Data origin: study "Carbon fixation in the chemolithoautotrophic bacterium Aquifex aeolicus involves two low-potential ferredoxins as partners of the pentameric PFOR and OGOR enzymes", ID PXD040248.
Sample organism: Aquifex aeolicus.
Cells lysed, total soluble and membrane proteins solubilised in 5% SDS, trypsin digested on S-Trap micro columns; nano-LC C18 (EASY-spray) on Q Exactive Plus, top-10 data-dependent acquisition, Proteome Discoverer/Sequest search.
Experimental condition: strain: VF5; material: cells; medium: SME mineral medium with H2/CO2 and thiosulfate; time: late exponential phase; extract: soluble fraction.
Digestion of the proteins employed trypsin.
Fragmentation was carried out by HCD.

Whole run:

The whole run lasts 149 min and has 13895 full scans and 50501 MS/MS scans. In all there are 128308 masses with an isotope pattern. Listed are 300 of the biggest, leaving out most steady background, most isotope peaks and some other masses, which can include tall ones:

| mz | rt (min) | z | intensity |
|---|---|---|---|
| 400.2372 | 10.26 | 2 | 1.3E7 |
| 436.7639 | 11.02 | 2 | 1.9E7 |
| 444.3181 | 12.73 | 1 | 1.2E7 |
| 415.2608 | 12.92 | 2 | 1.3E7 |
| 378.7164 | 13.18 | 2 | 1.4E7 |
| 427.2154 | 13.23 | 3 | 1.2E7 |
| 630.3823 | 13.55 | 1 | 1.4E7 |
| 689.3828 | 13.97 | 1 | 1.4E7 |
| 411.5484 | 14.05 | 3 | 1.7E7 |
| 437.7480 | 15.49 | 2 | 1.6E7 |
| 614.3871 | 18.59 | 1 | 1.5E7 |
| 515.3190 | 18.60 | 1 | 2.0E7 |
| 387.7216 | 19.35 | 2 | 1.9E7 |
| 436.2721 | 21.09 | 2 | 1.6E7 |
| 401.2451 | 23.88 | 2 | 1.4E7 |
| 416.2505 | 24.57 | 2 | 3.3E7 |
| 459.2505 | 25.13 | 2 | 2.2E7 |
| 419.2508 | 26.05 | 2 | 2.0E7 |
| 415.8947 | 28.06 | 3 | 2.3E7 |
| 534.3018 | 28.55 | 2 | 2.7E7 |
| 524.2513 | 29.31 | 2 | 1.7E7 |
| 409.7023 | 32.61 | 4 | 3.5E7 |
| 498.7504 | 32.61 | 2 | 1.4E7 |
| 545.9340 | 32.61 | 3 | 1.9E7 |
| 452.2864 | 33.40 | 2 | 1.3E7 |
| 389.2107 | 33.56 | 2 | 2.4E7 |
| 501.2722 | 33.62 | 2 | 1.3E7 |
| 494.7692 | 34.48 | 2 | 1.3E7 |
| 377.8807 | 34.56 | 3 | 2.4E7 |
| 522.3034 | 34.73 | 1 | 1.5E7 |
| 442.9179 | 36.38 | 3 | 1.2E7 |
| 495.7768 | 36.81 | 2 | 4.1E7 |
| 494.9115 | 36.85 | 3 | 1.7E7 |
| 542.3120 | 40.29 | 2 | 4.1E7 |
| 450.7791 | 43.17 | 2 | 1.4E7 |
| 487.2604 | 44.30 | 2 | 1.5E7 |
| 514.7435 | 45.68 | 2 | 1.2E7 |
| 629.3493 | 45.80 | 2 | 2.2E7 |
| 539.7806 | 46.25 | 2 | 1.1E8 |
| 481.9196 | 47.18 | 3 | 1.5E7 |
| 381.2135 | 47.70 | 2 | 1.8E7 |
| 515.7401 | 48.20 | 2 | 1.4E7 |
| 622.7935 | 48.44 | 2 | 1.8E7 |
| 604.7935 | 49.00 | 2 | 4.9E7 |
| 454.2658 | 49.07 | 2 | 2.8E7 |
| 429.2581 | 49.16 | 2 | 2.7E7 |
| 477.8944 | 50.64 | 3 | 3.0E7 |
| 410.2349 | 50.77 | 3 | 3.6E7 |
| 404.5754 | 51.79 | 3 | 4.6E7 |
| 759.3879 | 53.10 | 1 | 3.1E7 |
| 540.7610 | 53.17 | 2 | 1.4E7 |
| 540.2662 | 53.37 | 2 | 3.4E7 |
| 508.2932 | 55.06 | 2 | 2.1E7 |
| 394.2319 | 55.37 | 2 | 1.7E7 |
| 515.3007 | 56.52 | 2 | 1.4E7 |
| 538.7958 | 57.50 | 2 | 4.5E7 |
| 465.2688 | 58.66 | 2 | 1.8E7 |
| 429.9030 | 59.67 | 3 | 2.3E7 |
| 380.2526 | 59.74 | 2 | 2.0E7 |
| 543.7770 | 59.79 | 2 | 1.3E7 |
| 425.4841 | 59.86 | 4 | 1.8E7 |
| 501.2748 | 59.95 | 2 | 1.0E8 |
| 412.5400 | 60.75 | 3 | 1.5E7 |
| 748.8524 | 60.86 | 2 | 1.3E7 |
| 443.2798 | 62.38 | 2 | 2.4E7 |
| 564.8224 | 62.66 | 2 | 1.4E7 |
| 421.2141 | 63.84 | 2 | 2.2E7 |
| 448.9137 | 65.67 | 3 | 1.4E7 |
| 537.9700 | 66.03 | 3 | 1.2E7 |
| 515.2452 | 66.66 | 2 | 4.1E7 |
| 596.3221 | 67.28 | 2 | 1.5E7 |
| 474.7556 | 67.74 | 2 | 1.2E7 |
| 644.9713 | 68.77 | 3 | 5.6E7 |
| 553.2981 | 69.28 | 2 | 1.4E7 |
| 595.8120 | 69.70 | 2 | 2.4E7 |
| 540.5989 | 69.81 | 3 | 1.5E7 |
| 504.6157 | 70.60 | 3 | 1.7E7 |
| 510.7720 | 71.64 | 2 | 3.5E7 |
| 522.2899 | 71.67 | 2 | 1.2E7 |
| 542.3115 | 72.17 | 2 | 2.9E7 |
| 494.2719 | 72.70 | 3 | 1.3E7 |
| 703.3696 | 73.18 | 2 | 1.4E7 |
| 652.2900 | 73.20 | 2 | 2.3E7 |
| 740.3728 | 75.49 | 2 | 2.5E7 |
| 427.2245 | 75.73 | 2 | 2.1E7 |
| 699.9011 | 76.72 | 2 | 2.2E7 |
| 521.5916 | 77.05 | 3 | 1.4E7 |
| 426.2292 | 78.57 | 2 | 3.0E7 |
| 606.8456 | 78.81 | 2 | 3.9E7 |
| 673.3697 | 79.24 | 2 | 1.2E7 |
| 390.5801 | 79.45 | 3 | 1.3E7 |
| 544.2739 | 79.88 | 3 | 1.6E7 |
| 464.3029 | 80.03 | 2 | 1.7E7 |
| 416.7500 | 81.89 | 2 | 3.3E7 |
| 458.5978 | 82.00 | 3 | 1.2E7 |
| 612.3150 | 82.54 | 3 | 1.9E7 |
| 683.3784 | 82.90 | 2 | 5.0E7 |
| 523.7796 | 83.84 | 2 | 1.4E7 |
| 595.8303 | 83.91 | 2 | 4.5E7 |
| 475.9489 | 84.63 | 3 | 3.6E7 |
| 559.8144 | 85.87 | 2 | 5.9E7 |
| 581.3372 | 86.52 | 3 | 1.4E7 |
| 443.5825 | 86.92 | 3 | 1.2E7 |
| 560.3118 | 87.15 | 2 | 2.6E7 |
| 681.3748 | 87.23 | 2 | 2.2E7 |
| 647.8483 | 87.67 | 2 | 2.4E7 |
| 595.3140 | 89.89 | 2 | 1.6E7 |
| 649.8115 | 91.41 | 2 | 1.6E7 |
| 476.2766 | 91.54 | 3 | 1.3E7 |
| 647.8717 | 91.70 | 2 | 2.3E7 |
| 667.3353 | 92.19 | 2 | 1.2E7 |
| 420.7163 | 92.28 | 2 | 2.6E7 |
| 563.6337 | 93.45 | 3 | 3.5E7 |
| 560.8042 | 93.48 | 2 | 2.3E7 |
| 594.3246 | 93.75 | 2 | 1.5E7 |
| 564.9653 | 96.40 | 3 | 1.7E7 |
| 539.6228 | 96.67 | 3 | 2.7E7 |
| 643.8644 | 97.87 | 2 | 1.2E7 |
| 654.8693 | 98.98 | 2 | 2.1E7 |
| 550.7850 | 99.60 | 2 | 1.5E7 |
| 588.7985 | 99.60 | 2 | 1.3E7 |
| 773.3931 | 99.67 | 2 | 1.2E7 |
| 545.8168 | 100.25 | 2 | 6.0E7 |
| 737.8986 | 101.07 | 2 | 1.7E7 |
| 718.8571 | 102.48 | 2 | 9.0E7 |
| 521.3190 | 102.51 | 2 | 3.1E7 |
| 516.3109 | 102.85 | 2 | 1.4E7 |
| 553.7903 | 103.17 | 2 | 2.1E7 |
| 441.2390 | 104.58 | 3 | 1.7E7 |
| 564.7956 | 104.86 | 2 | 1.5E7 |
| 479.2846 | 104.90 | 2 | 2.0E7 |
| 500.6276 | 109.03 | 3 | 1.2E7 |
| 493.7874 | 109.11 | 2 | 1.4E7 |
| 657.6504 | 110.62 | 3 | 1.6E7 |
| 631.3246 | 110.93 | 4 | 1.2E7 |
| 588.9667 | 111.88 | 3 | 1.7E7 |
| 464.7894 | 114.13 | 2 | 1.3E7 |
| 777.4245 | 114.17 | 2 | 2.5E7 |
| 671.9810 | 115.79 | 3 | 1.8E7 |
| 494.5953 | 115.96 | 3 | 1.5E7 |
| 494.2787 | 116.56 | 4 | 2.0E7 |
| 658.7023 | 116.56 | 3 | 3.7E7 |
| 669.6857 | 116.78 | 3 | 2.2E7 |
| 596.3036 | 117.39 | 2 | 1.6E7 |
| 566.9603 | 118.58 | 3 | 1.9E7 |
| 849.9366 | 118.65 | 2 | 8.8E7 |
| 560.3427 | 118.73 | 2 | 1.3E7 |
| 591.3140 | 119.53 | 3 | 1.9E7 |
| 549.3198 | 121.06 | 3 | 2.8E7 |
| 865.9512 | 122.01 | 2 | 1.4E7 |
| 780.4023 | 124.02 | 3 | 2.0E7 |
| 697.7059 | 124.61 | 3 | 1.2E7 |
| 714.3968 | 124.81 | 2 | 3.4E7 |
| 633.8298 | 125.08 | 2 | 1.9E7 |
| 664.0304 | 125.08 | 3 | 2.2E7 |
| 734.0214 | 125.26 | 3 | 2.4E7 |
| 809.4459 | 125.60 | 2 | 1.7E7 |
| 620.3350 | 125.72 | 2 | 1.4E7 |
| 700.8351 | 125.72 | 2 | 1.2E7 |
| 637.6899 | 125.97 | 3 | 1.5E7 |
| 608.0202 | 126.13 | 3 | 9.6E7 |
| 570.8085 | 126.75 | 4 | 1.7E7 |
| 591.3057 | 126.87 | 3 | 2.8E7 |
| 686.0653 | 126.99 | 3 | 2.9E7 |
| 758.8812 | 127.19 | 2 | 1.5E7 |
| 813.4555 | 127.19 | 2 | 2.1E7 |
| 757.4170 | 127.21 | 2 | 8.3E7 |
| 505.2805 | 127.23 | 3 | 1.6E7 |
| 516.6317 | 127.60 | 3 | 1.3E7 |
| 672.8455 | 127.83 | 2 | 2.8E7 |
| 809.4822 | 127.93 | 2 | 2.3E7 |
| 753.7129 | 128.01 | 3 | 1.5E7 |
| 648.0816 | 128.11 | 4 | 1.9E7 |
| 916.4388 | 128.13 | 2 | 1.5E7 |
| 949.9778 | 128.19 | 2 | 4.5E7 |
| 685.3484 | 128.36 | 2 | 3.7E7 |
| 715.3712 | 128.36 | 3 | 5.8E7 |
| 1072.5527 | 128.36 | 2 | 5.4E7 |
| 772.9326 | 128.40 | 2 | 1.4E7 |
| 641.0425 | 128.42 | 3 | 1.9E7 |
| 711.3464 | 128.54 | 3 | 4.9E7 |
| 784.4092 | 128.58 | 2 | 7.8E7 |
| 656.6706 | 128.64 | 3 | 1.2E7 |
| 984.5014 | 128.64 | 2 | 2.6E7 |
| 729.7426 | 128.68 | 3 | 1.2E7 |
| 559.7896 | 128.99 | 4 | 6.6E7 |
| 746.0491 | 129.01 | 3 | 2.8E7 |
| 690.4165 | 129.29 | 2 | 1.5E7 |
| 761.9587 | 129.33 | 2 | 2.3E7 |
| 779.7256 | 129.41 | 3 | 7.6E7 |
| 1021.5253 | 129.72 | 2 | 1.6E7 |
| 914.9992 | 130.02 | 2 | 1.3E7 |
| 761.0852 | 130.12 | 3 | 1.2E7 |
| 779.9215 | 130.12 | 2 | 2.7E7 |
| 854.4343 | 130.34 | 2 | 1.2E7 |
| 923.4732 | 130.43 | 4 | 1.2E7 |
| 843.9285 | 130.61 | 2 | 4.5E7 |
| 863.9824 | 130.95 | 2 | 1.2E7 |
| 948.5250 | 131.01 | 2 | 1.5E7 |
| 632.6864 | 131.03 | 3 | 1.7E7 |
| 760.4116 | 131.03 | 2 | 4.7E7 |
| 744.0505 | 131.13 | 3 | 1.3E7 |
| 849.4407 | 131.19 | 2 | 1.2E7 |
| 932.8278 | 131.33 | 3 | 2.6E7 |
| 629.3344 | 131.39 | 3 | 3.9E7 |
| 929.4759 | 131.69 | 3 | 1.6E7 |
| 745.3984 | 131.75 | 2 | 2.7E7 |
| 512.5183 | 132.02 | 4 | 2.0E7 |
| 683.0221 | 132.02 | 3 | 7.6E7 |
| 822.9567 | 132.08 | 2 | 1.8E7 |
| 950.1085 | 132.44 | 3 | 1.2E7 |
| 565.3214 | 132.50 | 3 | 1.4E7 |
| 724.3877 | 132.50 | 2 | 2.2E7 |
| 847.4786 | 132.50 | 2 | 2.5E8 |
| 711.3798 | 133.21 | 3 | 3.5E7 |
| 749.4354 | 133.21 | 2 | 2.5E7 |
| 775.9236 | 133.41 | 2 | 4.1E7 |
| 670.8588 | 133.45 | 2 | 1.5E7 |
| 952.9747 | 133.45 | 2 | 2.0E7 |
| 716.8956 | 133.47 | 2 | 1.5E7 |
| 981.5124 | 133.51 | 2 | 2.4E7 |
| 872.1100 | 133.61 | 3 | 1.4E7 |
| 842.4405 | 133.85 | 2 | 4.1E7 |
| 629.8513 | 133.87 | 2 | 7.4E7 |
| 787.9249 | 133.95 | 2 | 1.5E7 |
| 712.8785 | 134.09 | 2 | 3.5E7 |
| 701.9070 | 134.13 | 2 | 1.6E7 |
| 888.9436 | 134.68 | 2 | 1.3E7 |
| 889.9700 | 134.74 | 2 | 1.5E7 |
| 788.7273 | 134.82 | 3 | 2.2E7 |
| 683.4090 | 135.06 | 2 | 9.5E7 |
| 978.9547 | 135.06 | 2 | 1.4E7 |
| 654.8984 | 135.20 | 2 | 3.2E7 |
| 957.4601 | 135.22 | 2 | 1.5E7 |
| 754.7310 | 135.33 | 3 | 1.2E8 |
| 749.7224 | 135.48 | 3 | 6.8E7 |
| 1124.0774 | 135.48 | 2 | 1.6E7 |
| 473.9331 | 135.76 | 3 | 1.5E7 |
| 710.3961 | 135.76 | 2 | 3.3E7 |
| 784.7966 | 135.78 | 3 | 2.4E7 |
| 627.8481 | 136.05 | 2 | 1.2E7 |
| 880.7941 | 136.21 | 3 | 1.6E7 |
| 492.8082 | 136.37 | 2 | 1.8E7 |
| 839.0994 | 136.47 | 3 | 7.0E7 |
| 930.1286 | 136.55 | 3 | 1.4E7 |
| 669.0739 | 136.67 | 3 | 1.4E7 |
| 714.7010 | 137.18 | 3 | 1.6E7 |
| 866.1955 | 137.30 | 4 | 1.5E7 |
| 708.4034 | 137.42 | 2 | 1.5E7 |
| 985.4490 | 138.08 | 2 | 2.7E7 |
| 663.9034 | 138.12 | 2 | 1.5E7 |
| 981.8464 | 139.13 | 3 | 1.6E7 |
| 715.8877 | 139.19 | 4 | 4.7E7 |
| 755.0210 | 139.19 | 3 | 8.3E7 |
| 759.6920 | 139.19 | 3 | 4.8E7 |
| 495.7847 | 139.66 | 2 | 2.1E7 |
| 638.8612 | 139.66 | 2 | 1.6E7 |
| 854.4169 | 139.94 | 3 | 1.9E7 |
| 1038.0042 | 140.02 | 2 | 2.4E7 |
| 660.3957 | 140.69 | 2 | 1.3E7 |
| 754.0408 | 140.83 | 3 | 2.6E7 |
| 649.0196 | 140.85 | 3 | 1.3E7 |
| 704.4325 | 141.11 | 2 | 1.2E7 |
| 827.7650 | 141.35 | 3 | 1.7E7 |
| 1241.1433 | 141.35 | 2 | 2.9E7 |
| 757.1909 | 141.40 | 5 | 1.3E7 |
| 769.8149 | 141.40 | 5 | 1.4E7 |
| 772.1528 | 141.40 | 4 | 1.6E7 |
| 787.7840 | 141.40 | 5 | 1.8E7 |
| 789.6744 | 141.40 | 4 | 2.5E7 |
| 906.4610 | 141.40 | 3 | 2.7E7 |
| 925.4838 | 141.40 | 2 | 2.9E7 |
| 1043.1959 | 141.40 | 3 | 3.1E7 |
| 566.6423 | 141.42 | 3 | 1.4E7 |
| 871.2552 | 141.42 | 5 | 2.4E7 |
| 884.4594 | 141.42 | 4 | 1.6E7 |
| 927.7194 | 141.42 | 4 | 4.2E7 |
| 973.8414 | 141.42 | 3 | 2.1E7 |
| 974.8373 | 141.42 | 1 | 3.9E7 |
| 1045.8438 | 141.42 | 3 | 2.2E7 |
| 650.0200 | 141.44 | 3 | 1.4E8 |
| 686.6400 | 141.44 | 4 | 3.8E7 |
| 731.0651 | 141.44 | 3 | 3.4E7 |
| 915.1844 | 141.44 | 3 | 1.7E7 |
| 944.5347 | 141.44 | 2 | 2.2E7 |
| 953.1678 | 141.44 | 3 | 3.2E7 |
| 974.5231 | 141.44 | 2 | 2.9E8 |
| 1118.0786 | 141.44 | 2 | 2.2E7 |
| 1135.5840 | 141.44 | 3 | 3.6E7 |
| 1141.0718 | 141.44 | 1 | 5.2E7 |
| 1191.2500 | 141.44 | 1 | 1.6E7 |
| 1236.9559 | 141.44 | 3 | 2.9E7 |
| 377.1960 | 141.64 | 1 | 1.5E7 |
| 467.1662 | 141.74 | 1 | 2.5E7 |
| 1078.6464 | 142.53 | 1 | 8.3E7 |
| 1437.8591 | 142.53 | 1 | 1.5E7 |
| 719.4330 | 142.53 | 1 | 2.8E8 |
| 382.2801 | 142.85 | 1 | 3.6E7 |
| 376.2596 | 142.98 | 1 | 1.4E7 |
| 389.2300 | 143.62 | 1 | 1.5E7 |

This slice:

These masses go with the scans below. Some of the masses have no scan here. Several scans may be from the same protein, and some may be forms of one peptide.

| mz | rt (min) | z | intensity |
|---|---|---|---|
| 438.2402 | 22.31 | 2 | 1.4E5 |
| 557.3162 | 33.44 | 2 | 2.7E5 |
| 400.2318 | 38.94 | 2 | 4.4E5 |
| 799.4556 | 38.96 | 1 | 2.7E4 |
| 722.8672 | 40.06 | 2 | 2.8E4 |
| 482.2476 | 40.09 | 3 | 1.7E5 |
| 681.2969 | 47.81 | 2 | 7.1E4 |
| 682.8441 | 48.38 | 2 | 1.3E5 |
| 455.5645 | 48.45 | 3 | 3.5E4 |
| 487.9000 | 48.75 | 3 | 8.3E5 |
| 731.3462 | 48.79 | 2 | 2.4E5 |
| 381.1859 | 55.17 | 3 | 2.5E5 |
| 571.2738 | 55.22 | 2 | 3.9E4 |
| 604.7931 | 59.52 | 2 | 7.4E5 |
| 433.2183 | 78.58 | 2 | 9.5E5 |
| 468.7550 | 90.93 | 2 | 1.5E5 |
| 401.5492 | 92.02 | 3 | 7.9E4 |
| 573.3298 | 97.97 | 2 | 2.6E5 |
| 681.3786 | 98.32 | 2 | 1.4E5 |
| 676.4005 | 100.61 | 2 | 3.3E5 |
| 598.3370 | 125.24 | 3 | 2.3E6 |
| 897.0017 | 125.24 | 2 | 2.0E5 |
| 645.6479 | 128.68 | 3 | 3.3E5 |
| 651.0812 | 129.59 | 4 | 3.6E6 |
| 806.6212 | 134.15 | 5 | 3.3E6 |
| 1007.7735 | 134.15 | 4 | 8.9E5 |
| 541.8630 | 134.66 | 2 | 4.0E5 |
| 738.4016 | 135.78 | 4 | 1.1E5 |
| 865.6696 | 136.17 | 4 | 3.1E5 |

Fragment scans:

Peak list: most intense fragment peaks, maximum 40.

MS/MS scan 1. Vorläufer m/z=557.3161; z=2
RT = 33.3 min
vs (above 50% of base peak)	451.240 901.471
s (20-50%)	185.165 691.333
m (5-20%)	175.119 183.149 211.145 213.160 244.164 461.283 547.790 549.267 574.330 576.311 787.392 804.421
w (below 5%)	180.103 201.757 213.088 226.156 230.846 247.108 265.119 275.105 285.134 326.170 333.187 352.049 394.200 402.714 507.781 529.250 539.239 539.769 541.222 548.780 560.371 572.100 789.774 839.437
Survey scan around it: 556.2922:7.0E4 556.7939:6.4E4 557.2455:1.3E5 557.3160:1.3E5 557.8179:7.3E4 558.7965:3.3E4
Peptide call: VIPIDDKGTR
Confidence: 99%
Alternative assignments: none in contention
Source protein: Metallo-beta-lactamase domain-containing protein (aq_990, O67114)
Fragment assignments: 175.119 y1, 183.149 int(IP-CO), 185.165 a2, 211.145 int(IP), 213.160 b2, 326.170 int(PID), 333.187 y3, 394.200 y7-NH3²⁺, 402.714 y7²⁺, 451.240 y8²⁺, 461.283 y4, 507.781 y9²⁺, 576.311 y5, 691.333 y6, 787.392 y7-NH3, 804.421 y7, 901.471 y8

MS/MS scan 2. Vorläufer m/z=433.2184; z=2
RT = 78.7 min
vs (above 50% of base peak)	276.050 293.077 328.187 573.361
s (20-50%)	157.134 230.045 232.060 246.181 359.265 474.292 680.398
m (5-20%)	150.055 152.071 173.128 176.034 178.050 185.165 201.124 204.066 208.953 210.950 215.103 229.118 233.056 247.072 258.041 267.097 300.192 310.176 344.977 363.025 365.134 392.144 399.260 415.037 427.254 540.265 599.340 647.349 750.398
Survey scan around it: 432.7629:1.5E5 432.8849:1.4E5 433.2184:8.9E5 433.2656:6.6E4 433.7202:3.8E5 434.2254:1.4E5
Peptide call: not identified

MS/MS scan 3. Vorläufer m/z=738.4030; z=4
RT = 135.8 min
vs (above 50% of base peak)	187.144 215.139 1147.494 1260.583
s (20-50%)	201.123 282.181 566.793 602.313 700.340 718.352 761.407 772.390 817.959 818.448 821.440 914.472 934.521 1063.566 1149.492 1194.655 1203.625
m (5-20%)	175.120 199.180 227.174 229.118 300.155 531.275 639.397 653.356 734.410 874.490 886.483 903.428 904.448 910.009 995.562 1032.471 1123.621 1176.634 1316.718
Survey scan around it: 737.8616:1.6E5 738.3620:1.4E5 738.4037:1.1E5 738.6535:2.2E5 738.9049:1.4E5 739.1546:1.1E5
Peptide call: RTFEPSPVFAALIAQQAGADQITLHLR
Confidence: 80%
Alternative assignments: RTFEPSPVFAALLAQQAGADQITLHLR (confidence 10%)
Source protein: Pyridoxine 5'-phosphate synthase (pdxJ, O67417)
Fragment assignments under the best match: 175.120 y1, 199.180 int(LI-CO), 227.174 int(LI), 531.275 b9²⁺, 566.793 b10²⁺, 602.313 b11²⁺, 639.397 y5, 653.356 y12-NH3²⁺, 700.340 b6-H2O, 718.352 b6, 761.407 y14²⁺, 817.959 y15²⁺, 874.490 y16²⁺, 886.483 a8, 910.009 y17²⁺, 914.472 b8, 995.562 y8, 1123.621 y10, 1176.634 y11-H2O, 1194.655 y11, 1203.625 b11, 1316.718 b12
Likely also present: TLIDEMYDFTVK, 2+, precursor 737.86. Ions: 215.139 b2, 772.390 y6, 903.428 y7, 1032.471 y8, 1147.494 y9, 1260.583 y10

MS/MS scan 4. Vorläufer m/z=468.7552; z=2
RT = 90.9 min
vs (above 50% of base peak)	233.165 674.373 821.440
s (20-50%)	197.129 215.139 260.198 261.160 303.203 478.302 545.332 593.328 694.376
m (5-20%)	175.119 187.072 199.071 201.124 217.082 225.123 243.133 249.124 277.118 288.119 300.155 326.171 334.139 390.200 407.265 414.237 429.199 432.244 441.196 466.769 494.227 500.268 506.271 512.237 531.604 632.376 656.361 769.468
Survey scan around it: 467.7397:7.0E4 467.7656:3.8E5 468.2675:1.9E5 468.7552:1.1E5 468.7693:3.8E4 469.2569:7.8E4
Peptide call: ELTDAFLK
Confidence: 98%
Alternative assignments: none in contention
Source protein: Uncharacterized protein aq_2164 (aq_2164, O67915)
Fragment assignments: 215.139 a2, 225.123 b2-H2O, 243.133 b2, 260.198 y2, 288.119 int(TDA), 326.171 b3-H2O, 334.139 int(DAF), 407.265 y3, 441.196 b4-H2O, 478.302 y4, 512.237 b5-H2O, 593.328 y5, 694.376 y6
Likely also present: LFELEGVK, 2+, precursor 467.77. Ions: 261.160 b2, 303.203 y3, 390.200 b3, 432.244 y4, 545.332 y5, 674.373 y6, 821.440 y7

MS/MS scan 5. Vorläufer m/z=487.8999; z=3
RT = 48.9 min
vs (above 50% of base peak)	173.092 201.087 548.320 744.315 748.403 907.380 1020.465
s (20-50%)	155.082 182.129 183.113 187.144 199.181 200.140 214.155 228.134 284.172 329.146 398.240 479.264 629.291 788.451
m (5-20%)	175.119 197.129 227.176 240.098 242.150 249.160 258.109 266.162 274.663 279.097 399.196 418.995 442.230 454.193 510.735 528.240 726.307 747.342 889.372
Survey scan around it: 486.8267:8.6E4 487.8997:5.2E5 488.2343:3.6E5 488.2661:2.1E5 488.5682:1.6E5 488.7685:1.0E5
Peptide call: AEQILYDTEDHK
Confidence: 99%
Alternative assignments: none in contention
Source protein: Metallo-beta-lactamase domain-containing protein (aq_990, O67114)
Fragment assignments: 173.092 a2, 199.181 int(IL-CO), 201.087 b2, 214.155 int(QI-CO), 227.176 int(IL), 240.098 int(EQ-H2O), 242.150 int(QI), 258.109 int(EQ), 266.162 y2-H2O, 279.097 int(YD), 284.172 y2, 329.146 b3, 399.196 y3, 442.230 b4, 454.193 y7²⁺, 510.735 y8²⁺, 528.240 y4, 629.291 y5, 726.307 y6-H2O, 744.315 y6, 889.372 y7-H2O, 907.380 y7, 1020.465 y8

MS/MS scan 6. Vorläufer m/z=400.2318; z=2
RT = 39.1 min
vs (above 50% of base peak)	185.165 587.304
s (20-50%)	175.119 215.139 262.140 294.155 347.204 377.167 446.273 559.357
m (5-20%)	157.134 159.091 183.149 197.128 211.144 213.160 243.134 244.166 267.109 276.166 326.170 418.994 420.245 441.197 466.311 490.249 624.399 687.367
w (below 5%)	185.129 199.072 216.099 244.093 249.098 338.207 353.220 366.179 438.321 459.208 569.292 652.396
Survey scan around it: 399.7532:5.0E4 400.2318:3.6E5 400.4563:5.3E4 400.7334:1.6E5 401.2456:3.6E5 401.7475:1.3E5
Compared with scan 1, this peptide measures about 314.17 Da lighter. Shared peaks include that scan's b2. Moved by the same mass, divided by the ion's charge: scan 1's y5 to 262.140 (y2 here), y6 to 377.167 (y3 here), y7 to 490.249 (y4 here), y8 to 587.304 (y5 here), y8²⁺ to 294.155 (y5²⁺ here).
Peptide call: VIPIDDK
Confidence: 98%
Alternative assignments: none in contention
Source protein: Metallo-beta-lactamase domain-containing protein (aq_990, O67114)
Fragment assignments: 183.149 int(IP-CO), 185.165 a2, 211.144 int(IP), 213.160 b2, 262.140 y2, 294.155 y5²⁺, 326.170 int(PID), 377.167 y3, 441.197 int(PIDD), 490.249 y4, 569.292 y5-H2O, 587.304 y5

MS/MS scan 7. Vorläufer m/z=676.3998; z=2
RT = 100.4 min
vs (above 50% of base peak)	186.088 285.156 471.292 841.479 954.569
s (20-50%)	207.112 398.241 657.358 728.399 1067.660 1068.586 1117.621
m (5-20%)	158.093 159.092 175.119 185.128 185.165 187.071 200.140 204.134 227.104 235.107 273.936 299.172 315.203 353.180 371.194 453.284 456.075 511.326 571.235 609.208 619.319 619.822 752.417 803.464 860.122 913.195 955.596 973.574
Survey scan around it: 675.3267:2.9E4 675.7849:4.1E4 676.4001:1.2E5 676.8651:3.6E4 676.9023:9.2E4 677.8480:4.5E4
Peptide call: GQVILIAGEPGIGK
Confidence: 99%
Alternative assignments: none in contention
Source protein: DNA repair protein RadA (radA, O66827)
Fragment assignments: 158.093 a2, 185.128 int(IA), 186.088 b2, 187.071 int(GE), 204.134 y2, 227.104 int(EP), 285.156 b3, 371.194 int(IAGE), 398.241 b4, 471.292 y5, 511.326 b5, 657.358 y7, 728.399 y8, 841.479 y9, 954.569 y10, 1067.660 y11

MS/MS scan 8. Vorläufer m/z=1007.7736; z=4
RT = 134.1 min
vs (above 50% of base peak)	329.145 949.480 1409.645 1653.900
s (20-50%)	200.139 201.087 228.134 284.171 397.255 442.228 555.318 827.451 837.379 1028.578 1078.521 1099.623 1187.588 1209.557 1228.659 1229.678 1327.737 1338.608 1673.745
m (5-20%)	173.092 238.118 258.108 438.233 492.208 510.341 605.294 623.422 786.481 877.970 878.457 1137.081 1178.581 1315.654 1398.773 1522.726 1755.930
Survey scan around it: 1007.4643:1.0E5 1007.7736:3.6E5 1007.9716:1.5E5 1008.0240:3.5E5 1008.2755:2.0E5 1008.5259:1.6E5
Peptide call: AEQILYDTEDHKVVLFEELTPASAVEANQYLIIHK isolated at M+1
Confidence: 90%
Alternative assignments: none in contention
Source protein: Metallo-beta-lactamase domain-containing protein (aq_990, O67114)
Fragment assignments: 173.092 a2, 201.087 b2, 258.108 int(EQ), 284.171 y2, 329.145 b3, 397.255 y3, 442.228 b4, 510.341 y4, 555.318 b5, 623.422 y5, 786.481 y6, 827.451 y15²⁺, 877.970 y16²⁺, 1028.578 y8, 1099.623 y9, 1137.081 b19²⁺, 1178.581 b20-H2O²⁺, 1187.588 b20²⁺, 1228.659 y10, 1327.737 y11, 1398.773 y12, 1653.900 y15

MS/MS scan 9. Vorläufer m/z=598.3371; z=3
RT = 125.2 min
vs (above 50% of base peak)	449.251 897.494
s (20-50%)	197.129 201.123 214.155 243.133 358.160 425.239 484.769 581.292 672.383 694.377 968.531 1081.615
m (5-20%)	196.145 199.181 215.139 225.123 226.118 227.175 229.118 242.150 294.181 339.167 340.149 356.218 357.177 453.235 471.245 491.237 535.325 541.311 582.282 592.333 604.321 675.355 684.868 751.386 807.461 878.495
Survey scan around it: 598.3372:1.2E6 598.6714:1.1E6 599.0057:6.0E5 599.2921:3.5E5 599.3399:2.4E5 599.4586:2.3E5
Peptide call: QLDIEIIAPQHGAIFK
Confidence: 99%
Alternative assignments: none in contention
Source protein: Metallo-beta-lactamase domain-containing protein (aq_990, O67114)
Fragment assignments: 199.181 int(II-CO), 201.123 int(LD-CO), 214.155 a2, 215.139 int(IE-CO), 225.123 b2-NH3, 226.118 int(PQ), 227.175 int(II), 229.118 int(LD), 242.150 b2, 243.133 int(IE), 294.181 y2, 339.167 b3-H2O, 340.149 b3-NH3, 356.218 int(IEI), 357.177 b3, 358.160 int(DIE), 449.251 y8²⁺, 453.235 b4-NH3, 471.245 int(LDIE), 484.769 y9²⁺, 491.237 int(PQHGA), 535.325 y5, 541.311 y10²⁺, 581.292 b5-H2O, 582.282 b5-NH3, 592.333 parent-H2O³⁺, 604.321 int(PQHGAI), 672.383 y6, 684.868 b13-H2O²⁺, 694.377 b6-H2O, 807.461 b7-H2O, 878.495 b8-H2O, 897.494 y8, 968.531 y9, 1081.615 y10

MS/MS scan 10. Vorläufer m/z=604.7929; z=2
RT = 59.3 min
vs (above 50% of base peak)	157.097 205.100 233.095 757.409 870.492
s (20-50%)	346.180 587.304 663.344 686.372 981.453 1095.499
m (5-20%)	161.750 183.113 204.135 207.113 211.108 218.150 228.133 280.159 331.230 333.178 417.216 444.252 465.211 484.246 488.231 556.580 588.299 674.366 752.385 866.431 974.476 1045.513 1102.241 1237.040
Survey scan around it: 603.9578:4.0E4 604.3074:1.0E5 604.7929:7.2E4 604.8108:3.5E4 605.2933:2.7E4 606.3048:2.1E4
Peptide call: LNDNYEEIAK
Confidence: 99%
Alternative assignments: none in contention
Source protein: Uncharacterized protein aq_2164 (aq_2164, O67915)
Fragment assignments: 211.108 b2-NH3, 218.150 y2, 228.133 b2, 331.230 y3, 752.385 y6, 866.431 y7, 981.453 y8, 1095.499 y9

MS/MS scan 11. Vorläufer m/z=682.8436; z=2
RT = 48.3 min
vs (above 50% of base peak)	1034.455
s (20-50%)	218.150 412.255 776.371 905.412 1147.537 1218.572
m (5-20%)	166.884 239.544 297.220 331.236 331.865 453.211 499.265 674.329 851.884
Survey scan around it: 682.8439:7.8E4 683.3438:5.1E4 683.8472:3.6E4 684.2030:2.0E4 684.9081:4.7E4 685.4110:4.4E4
Peptide call: RLNDNYEEIAK
Confidence: 99%
Alternative assignments: none in contention
Source protein: Uncharacterized protein aq_2164 (aq_2164, O67915)
Fragment assignments: 218.150 y2, 331.236 y3, 453.211 b7²⁺, 499.265 b4, 674.329 parent-NH3²⁺, 776.371 b6, 905.412 b7, 1034.455 b8, 1147.537 b9, 1218.572 b10

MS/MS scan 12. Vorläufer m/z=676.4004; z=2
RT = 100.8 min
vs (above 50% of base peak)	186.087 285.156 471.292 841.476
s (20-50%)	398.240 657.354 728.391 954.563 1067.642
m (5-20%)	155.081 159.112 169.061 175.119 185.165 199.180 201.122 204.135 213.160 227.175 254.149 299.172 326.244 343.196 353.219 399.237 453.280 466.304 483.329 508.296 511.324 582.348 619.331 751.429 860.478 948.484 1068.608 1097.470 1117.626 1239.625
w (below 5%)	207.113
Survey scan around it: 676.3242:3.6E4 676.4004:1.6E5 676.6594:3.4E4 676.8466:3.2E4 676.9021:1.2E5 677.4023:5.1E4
The same precursor as scan 7 and at about the same time. The peaks in common include that scan's b5, y2, y5, y7, y8, y9, y10 and y11.
Peptide call: GQVILIAGEPGIGK
Confidence: 99%
Alternative assignments: none in contention
Source protein: DNA repair protein RadA (radA, O66827)
Fragment assignments: 155.081 int(PG), 169.061 b2-NH3, 185.165 int(VI-CO), 186.087 b2, 199.180 int(IL-CO), 204.135 y2, 213.160 int(VI), 227.175 int(IL), 285.156 b3, 326.244 int(VIL), 398.240 b4, 471.292 y5, 483.329 a5, 511.324 b5, 657.354 y7, 728.391 y8, 841.476 y9, 954.563 y10, 1067.642 y11

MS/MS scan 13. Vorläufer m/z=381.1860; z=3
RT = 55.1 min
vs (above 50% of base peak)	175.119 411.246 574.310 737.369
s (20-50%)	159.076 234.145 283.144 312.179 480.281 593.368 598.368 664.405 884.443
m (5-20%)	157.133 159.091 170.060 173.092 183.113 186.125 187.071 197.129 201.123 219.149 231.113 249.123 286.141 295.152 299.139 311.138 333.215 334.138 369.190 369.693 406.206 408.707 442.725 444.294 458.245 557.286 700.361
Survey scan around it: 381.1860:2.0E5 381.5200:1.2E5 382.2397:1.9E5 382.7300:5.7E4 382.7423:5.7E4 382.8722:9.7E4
Peptide call: AGEFYYVHR
Confidence: 99%
Alternative assignments: none in contention
Source protein: Nucleoside diphosphate kinase (ndk, O67528)
Fragment assignments: 159.076 int(GE-CO), 175.119 y1, 187.071 int(GE), 283.144 int(FY-CO), 295.152 y2-NH3, 311.138 int(FY), 312.179 y2, 334.138 int(GEF), 369.190 y5²⁺, 411.246 y3, 442.725 y6²⁺, 557.286 y4-NH3, 574.310 y4, 737.369 y5, 884.443 y6

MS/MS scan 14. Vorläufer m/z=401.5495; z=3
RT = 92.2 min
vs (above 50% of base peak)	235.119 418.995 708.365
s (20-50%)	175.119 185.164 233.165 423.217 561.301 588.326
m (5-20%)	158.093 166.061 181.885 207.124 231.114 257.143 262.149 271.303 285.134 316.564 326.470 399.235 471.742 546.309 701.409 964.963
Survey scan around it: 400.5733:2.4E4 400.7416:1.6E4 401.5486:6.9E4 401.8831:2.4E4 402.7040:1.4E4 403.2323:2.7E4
Peptide call: FLPHFGLESR
Confidence: 99%
Alternative assignments: none in contention
Source protein: Metallo-beta-lactamase domain-containing protein (aq_990, O67114)
Fragment assignments: 158.093 y1-NH3, 175.119 y1, 207.124 int(PH-CO), 233.165 a2, 235.119 int(PH), 262.149 y2, 285.134 int(HF), 423.217 y7²⁺, 471.742 y8²⁺, 561.301 y5, 708.365 y6

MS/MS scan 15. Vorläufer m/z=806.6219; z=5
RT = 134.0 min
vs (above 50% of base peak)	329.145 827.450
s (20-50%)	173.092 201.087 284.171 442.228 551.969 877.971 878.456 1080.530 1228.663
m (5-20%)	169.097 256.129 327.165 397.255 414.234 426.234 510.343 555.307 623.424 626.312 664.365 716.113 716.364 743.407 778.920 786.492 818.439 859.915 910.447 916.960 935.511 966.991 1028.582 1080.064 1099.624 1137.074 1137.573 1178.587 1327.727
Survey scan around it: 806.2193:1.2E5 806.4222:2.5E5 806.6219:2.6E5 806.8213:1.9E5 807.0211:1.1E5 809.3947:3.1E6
Peptide call: AEQILYDTEDHKVVLFEELTPASAVEANQYLIIHK isolated at M+2
Confidence: 99%
Alternative assignments: none in contention
Source protein: Metallo-beta-lactamase domain-containing protein (aq_990, O67114)
Fragment assignments: 169.097 int(PA), 173.092 a2, 201.087 b2, 256.129 int(PAS), 284.171 y2, 327.165 int(PASA), 329.145 b3, 397.255 y3, 414.234 a4, 426.234 int(PASAV), 442.228 b4, 510.343 y4, 551.969 y15³⁺, 555.307 b5, 623.424 y5, 664.365 y11²⁺, 743.407 y13²⁺, 778.920 y14²⁺, 786.492 y6, 818.439 y15-H2O²⁺, 827.450 y15²⁺, 877.971 y16²⁺, 1028.582 y8, 1080.530 b18²⁺, 1099.624 y9, 1137.074 b19²⁺, 1137.573 b19²⁺ iso1, 1178.587 b20-H2O²⁺, 1228.663 y10, 1327.727 y11

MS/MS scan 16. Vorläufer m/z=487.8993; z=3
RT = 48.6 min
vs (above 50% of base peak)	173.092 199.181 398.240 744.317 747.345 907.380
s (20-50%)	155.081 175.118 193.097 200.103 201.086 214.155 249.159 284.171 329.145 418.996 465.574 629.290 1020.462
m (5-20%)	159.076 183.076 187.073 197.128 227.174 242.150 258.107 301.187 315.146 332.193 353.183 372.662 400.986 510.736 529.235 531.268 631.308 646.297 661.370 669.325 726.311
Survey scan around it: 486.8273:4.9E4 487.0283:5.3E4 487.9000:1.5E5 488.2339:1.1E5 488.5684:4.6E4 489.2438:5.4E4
Same precursor as scan 5 and at about the same time. Shared peaks include that scan's b2, b3, y2, y5, y6, y7, y8 and y8²⁺.
Peptide call: AEQILYDTEDHK
Confidence: 99%
Alternative assignments: none in contention
Source protein: Metallo-beta-lactamase domain-containing protein (aq_990, O67114)
Fragment assignments: 173.092 a2, 183.076 b2-H2O, 199.181 int(IL-CO), 200.103 y3²⁺, 201.086 b2, 214.155 int(QI-CO), 227.174 int(IL), 242.150 int(QI), 258.107 int(EQ), 284.171 y2, 315.146 y5²⁺, 329.145 b3, 372.662 y6²⁺, 510.736 y8²⁺, 629.290 y5, 631.308 y10²⁺, 726.311 y6-H2O, 744.317 y6, 907.380 y7, 1020.462 y8

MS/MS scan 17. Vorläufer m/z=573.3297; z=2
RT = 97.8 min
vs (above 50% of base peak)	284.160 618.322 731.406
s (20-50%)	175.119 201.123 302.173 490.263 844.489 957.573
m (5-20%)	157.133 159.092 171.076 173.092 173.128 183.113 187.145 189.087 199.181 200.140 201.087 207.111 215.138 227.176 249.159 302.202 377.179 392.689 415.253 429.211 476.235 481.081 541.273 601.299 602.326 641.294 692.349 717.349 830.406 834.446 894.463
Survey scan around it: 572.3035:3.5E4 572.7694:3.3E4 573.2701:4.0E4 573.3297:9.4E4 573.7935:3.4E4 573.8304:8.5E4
Peptide call: STLLLQISDR
Confidence: 99%
Alternative assignments: none in contention
Source protein: DNA repair protein RadA (radA, O66827)
Fragment assignments: 171.076 b2-H2O, 173.128 int(IS-CO), 175.119 y1, 183.113 int(IS-H2O), 187.145 int(TL-CO), 189.087 b2, 199.181 int(LL-CO), 201.123 int(IS), 215.138 int(TL), 227.176 int(LL), 284.160 b3-H2O, 302.173 b3, 377.179 y3, 415.253 b4, 490.263 y4, 601.299 y5-NH3, 618.322 y5, 731.406 y6, 844.489 y7, 957.573 y8

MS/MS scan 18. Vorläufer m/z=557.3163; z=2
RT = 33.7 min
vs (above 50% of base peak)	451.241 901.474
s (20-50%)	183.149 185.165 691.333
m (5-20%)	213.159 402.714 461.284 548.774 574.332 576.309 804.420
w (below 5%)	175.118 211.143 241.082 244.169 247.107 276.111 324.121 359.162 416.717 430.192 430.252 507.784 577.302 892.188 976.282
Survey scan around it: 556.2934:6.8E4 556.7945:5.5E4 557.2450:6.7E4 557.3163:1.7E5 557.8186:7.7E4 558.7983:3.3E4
The same precursor as scan 1 and at about the same time. Recurring here: that scan's y4, y5, y6, y7, y7²⁺, y8, y8²⁺ and y9²⁺.
Peptide call: VIPIDDKGTR
Confidence: 99%
Alternative assignments: none in contention
Source protein: Metallo-beta-lactamase domain-containing protein (aq_990, O67114)
Fragment assignments: 175.118 y1, 183.149 int(IP-CO), 185.165 a2, 211.143 int(IP), 213.159 b2, 402.714 y7²⁺, 451.241 y8²⁺, 461.284 y4, 507.784 y9²⁺, 576.309 y5, 691.333 y6, 804.420 y7, 901.474 y8

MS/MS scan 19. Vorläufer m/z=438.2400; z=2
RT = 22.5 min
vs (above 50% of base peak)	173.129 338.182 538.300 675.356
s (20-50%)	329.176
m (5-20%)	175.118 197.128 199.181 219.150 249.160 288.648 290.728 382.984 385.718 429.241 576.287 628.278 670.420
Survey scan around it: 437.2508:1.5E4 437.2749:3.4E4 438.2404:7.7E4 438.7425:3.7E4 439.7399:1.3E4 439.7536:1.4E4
Peptide call: SIHTYRV
Confidence: 35%
Alternative assignments: none in contention
Source protein: Uncharacterized protein aq_2164 (aq_2164, O67915), if the peptide is right
Fragment assignments: 173.129 a2, 329.176 y5-H2O²⁺, 338.182 b3, 385.718 y6-H2O²⁺, 429.241 parent-H2O²⁺, 538.300 y4, 675.356 y5

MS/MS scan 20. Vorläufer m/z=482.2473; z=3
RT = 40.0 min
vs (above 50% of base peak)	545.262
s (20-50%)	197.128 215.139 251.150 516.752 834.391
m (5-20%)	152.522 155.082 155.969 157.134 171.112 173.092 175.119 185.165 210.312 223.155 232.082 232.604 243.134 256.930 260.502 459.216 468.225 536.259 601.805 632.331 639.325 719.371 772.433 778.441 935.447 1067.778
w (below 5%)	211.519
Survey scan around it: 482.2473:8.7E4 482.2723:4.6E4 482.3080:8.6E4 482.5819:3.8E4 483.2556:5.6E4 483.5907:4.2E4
Peptide call: EIIGPTDSEEARK
Confidence: 99%
Alternative assignments: none in contention
Source protein: Nucleoside diphosphate kinase (ndk, O67528)
Fragment assignments: 155.082 int(GP), 171.112 int(IG), 215.139 a2, 243.134 b2, 459.216 y8-H2O²⁺, 468.225 y8²⁺, 516.752 y9²⁺, 536.259 y10-H2O²⁺, 545.262 y10²⁺, 601.805 y11²⁺, 632.331 y5, 719.371 y6, 834.391 y7, 935.447 y8

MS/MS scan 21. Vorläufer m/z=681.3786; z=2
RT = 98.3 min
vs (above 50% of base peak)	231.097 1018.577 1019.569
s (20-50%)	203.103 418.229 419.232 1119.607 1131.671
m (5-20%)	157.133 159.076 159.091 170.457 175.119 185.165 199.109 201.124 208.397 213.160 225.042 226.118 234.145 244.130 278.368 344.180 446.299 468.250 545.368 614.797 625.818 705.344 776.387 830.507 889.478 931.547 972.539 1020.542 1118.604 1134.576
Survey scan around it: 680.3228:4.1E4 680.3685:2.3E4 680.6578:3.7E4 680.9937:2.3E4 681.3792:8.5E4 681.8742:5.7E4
Peptide call: TEISTGDIVLVSK
Confidence: 99%
Alternative assignments: none in contention
Source protein: Helicase SMUBP-2/HCS1 1B domain-containing protein (aq_791, O66980)
Fragment assignments: 159.076 int(TG), 185.165 int(IV-CO), 201.124 int(IS), 203.103 a2, 213.160 int(IV), 231.097 b2, 234.145 y2, 344.180 b3, 446.299 y4, 545.368 y5, 830.507 y8, 931.547 y9, 1018.577 y10, 1131.671 y11

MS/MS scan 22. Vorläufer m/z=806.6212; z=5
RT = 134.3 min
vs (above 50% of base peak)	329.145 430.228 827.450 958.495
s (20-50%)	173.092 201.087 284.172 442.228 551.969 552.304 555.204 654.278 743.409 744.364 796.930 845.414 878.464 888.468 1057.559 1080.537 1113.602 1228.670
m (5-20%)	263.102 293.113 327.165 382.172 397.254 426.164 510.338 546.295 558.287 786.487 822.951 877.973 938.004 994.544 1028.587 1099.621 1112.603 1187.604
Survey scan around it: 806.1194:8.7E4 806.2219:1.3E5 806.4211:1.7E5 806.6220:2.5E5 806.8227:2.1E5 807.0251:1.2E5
Peptide call: AEQILYDTEDHKVVLFEELTPASAVEANQYLIIHK isolated at M+2
Confidence: 90%
Alternative assignments: none in contention
Source protein: Metallo-beta-lactamase domain-containing protein (aq_990, O67114)
Fragment assignments: 173.092 a2, 201.087 b2, 284.172 y2, 327.165 int(PASA), 329.145 b3, 397.254 y3, 442.228 b4, 510.338 y4, 551.969 y15³⁺, 552.304 y15³⁺ iso1, 743.409 y13²⁺, 786.487 y6, 827.450 y15²⁺, 877.973 y16²⁺, 1028.587 y8, 1099.621 y9, 1228.670 y10

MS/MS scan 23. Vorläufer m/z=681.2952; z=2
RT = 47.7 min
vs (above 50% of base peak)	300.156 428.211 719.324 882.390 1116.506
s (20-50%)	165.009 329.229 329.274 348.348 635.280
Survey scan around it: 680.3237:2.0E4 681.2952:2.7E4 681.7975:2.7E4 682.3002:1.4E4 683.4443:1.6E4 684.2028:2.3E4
Peptide call: GSTSFYNEEEAK
Confidence: 90%
Alternative assignments: none in contention
Source protein: DNA helicase (helX, O67840)
Fragment assignments: 719.324 y6, 882.390 y7, 1116.506 y9

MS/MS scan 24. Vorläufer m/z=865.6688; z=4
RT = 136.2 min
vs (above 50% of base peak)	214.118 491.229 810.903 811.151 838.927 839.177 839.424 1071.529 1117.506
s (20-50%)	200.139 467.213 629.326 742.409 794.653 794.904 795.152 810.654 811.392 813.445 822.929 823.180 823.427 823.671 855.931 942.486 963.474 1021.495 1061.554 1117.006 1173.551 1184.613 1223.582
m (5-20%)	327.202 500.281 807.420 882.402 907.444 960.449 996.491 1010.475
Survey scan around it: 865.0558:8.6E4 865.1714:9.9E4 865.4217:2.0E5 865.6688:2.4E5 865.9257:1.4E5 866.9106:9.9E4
Peptide call: VNLNGC(cam)ELLVLPAHFMHSPGNFQLYDPC(cam)SK isolated at M+2
Confidence: 55%
Alternative assignments: VNLN(deam)GC(cam)ELLVLPAHFMHSPGNFQLYDPC(cam)SK isolated at M+1 (confidence 5%)
Source protein: Metallo-beta-lactamase domain-containing protein (aq_990, O67114), if the peptide is right
Fragment assignments under the best match: 214.118 b2, 327.202 b3, 491.229 y4, 882.402 y7, 996.491 b9-NH3, 1010.475 y8, 1117.006 y19²⁺, 1117.506 y19²⁺ iso1, 1173.551 y20²⁺

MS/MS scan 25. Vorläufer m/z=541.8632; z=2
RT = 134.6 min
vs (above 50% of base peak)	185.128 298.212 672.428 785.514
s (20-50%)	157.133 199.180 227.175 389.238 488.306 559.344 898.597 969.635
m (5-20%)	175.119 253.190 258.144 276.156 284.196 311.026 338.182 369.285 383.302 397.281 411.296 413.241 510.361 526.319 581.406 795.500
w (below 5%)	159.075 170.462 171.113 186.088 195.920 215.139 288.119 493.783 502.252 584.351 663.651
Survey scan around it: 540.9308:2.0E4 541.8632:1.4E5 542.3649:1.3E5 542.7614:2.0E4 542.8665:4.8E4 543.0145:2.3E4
Peptide call: LALILAVLEK
Confidence: 99%
Alternative assignments: none in contention
Source protein: DNA repair protein RadA (radA, O66827)
Fragment assignments: 157.133 a2, 171.113 int(AV), 185.128 b2, 199.180 int(LI-CO), 227.175 int(LI), 258.144 y2-H2O, 276.156 y2, 284.196 int(LAV), 298.212 b3, 383.302 a4, 389.238 y3, 397.281 int(ILAV), 411.296 b4, 413.241 int(AVLE), 488.306 y4, 559.344 y5, 672.428 y6, 785.514 y7, 898.597 y8, 969.635 y9

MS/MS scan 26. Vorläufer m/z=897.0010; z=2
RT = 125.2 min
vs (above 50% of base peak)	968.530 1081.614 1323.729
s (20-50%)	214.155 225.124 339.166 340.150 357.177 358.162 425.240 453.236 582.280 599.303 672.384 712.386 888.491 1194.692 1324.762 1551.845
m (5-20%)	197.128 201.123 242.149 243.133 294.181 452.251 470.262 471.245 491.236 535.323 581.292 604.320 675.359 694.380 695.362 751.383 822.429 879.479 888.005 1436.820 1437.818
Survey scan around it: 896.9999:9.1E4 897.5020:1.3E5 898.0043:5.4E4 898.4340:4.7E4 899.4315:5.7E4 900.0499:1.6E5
Same neutral mass as scan 9, at another charge and at about the same time. Recurring here: scan 9's b2, b3, y2, y5, y6, y9 and y10.
Peptide call: QLDIEIIAPQHGAIFK
Confidence: 99%
Alternative assignments: none in contention
Source protein: Metallo-beta-lactamase domain-containing protein (aq_990, O67114)
Fragment assignments: 214.155 a2, 225.124 b2-NH3, 242.149 b2, 243.133 int(IE), 294.181 y2, 339.166 b3-H2O, 340.150 b3-NH3, 357.177 b3, 358.162 int(DIE), 452.251 b4-H2O, 453.236 b4-NH3, 470.262 b4, 471.245 int(LDIE), 491.236 int(PQHGA), 535.323 y5, 581.292 b5-H2O, 582.280 b5-NH3, 599.303 b5, 604.320 int(PQHGAI), 672.384 y6, 694.380 b6-H2O, 695.362 b6-NH3, 712.386 b6, 879.479 b8-NH3, 888.491 parent-NH3²⁺, 968.530 y9, 1081.614 y10, 1194.692 y11, 1323.729 y12, 1436.820 y13, 1437.818 y13 iso1, 1551.845 y14

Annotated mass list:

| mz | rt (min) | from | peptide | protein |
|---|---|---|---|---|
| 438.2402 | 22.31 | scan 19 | SIHTYRV (only a guess) | aq_2164, if the peptide is right |
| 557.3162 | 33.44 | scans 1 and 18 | VIPIDDKGTR | Metallo-beta-lactamase domain-containing protein (O67114) |
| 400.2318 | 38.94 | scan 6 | VIPIDDK | Metallo-beta-lactamase domain-containing protein (O67114) |
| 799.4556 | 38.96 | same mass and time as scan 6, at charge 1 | VIPIDDK | Metallo-beta-lactamase domain-containing protein (O67114) |
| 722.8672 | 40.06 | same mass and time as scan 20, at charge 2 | EIIGPTDSEEARK | ndk |
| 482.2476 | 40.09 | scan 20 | EIIGPTDSEEARK | ndk |
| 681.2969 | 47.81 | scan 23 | GSTSFYNEEEAK | helX |
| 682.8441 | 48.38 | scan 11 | RLNDNYEEIAK | aq_2164 |
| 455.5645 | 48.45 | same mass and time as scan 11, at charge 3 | RLNDNYEEIAK | aq_2164 |
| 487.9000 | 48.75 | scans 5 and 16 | AEQILYDTEDHK | Metallo-beta-lactamase domain-containing protein (O67114) |
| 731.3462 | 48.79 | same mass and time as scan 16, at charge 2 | AEQILYDTEDHK | Metallo-beta-lactamase domain-containing protein (O67114) |
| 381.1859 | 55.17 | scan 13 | AGEFYYVHR | ndk |
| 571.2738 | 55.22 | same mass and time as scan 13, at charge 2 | AGEFYYVHR | ndk |
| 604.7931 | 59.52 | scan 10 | LNDNYEEIAK | aq_2164 |
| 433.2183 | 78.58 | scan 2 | unassigned | - |
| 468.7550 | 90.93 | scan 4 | ELTDAFLK | aq_2164 |
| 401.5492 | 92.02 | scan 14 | FLPHFGLESR | Metallo-beta-lactamase domain-containing protein (O67114) |
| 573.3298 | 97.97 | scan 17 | STLLLQISDR | radA |
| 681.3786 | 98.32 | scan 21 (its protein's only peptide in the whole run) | TEISTGDIVLVSK | Helicase SMUBP-2/HCS1 1B domain-containing protein (O66980) (rests on one peptide) |
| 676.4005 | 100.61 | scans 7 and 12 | GQVILIAGEPGIGK | radA |
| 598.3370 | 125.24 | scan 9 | QLDIEIIAPQHGAIFK | Metallo-beta-lactamase domain-containing protein (O67114) |
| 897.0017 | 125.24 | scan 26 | QLDIEIIAPQHGAIFK | Metallo-beta-lactamase domain-containing protein (O67114) |
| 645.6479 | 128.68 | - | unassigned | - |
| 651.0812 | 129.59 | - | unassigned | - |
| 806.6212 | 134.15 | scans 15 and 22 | AEQILYDTEDHKVVLFEELTPASAVEANQYLIIHK isolated at M+2 | Metallo-beta-lactamase domain-containing protein (O67114) |
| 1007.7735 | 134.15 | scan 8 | AEQILYDTEDHKVVLFEELTPASAVEANQYLIIHK isolated at M+1 | Metallo-beta-lactamase domain-containing protein (O67114) |
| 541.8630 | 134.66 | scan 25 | LALILAVLEK | radA |
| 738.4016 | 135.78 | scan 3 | RTFEPSPVFAALIAQQAGADQITLHLR (I or L uncertain) | pdxJ |
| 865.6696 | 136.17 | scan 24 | VNLNGC(cam)ELLVLPAHFMHSPGNFQLYDPC(cam)SK isolated at M+2 (uncertain) | Metallo-beta-lactamase domain-containing protein (O67114), if the peptide is right |

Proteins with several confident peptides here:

- Scans 1, 5, 6, 8, 9, 14, 15, 16, 18, 22 and 26: 6 peptides of Metallo-beta-lactamase domain-containing protein (aq_990, O67114). These scans cover residues 2-36, 102-111, 116-125 and 206-221 of its 251 residues. Scan 24 may belong here too.
- Scans 4, 10 and 11: 3 peptides of Uncharacterized protein aq_2164 (aq_2164, O67915). These scans cover residues 73-80 and 166-176 of its 189 residues. Scan 19 may belong here too.
- Scans 7, 12, 17 and 25: 3 peptides of DNA repair protein RadA (radA, O66827). These scans cover residues 84-107 and 326-335 of its 444 residues.
- Scans 13 and 20: 2 peptides of Nucleoside diphosphate kinase (ndk, O67528). These scans cover residues 47-55 and 88-100 of its 142 residues.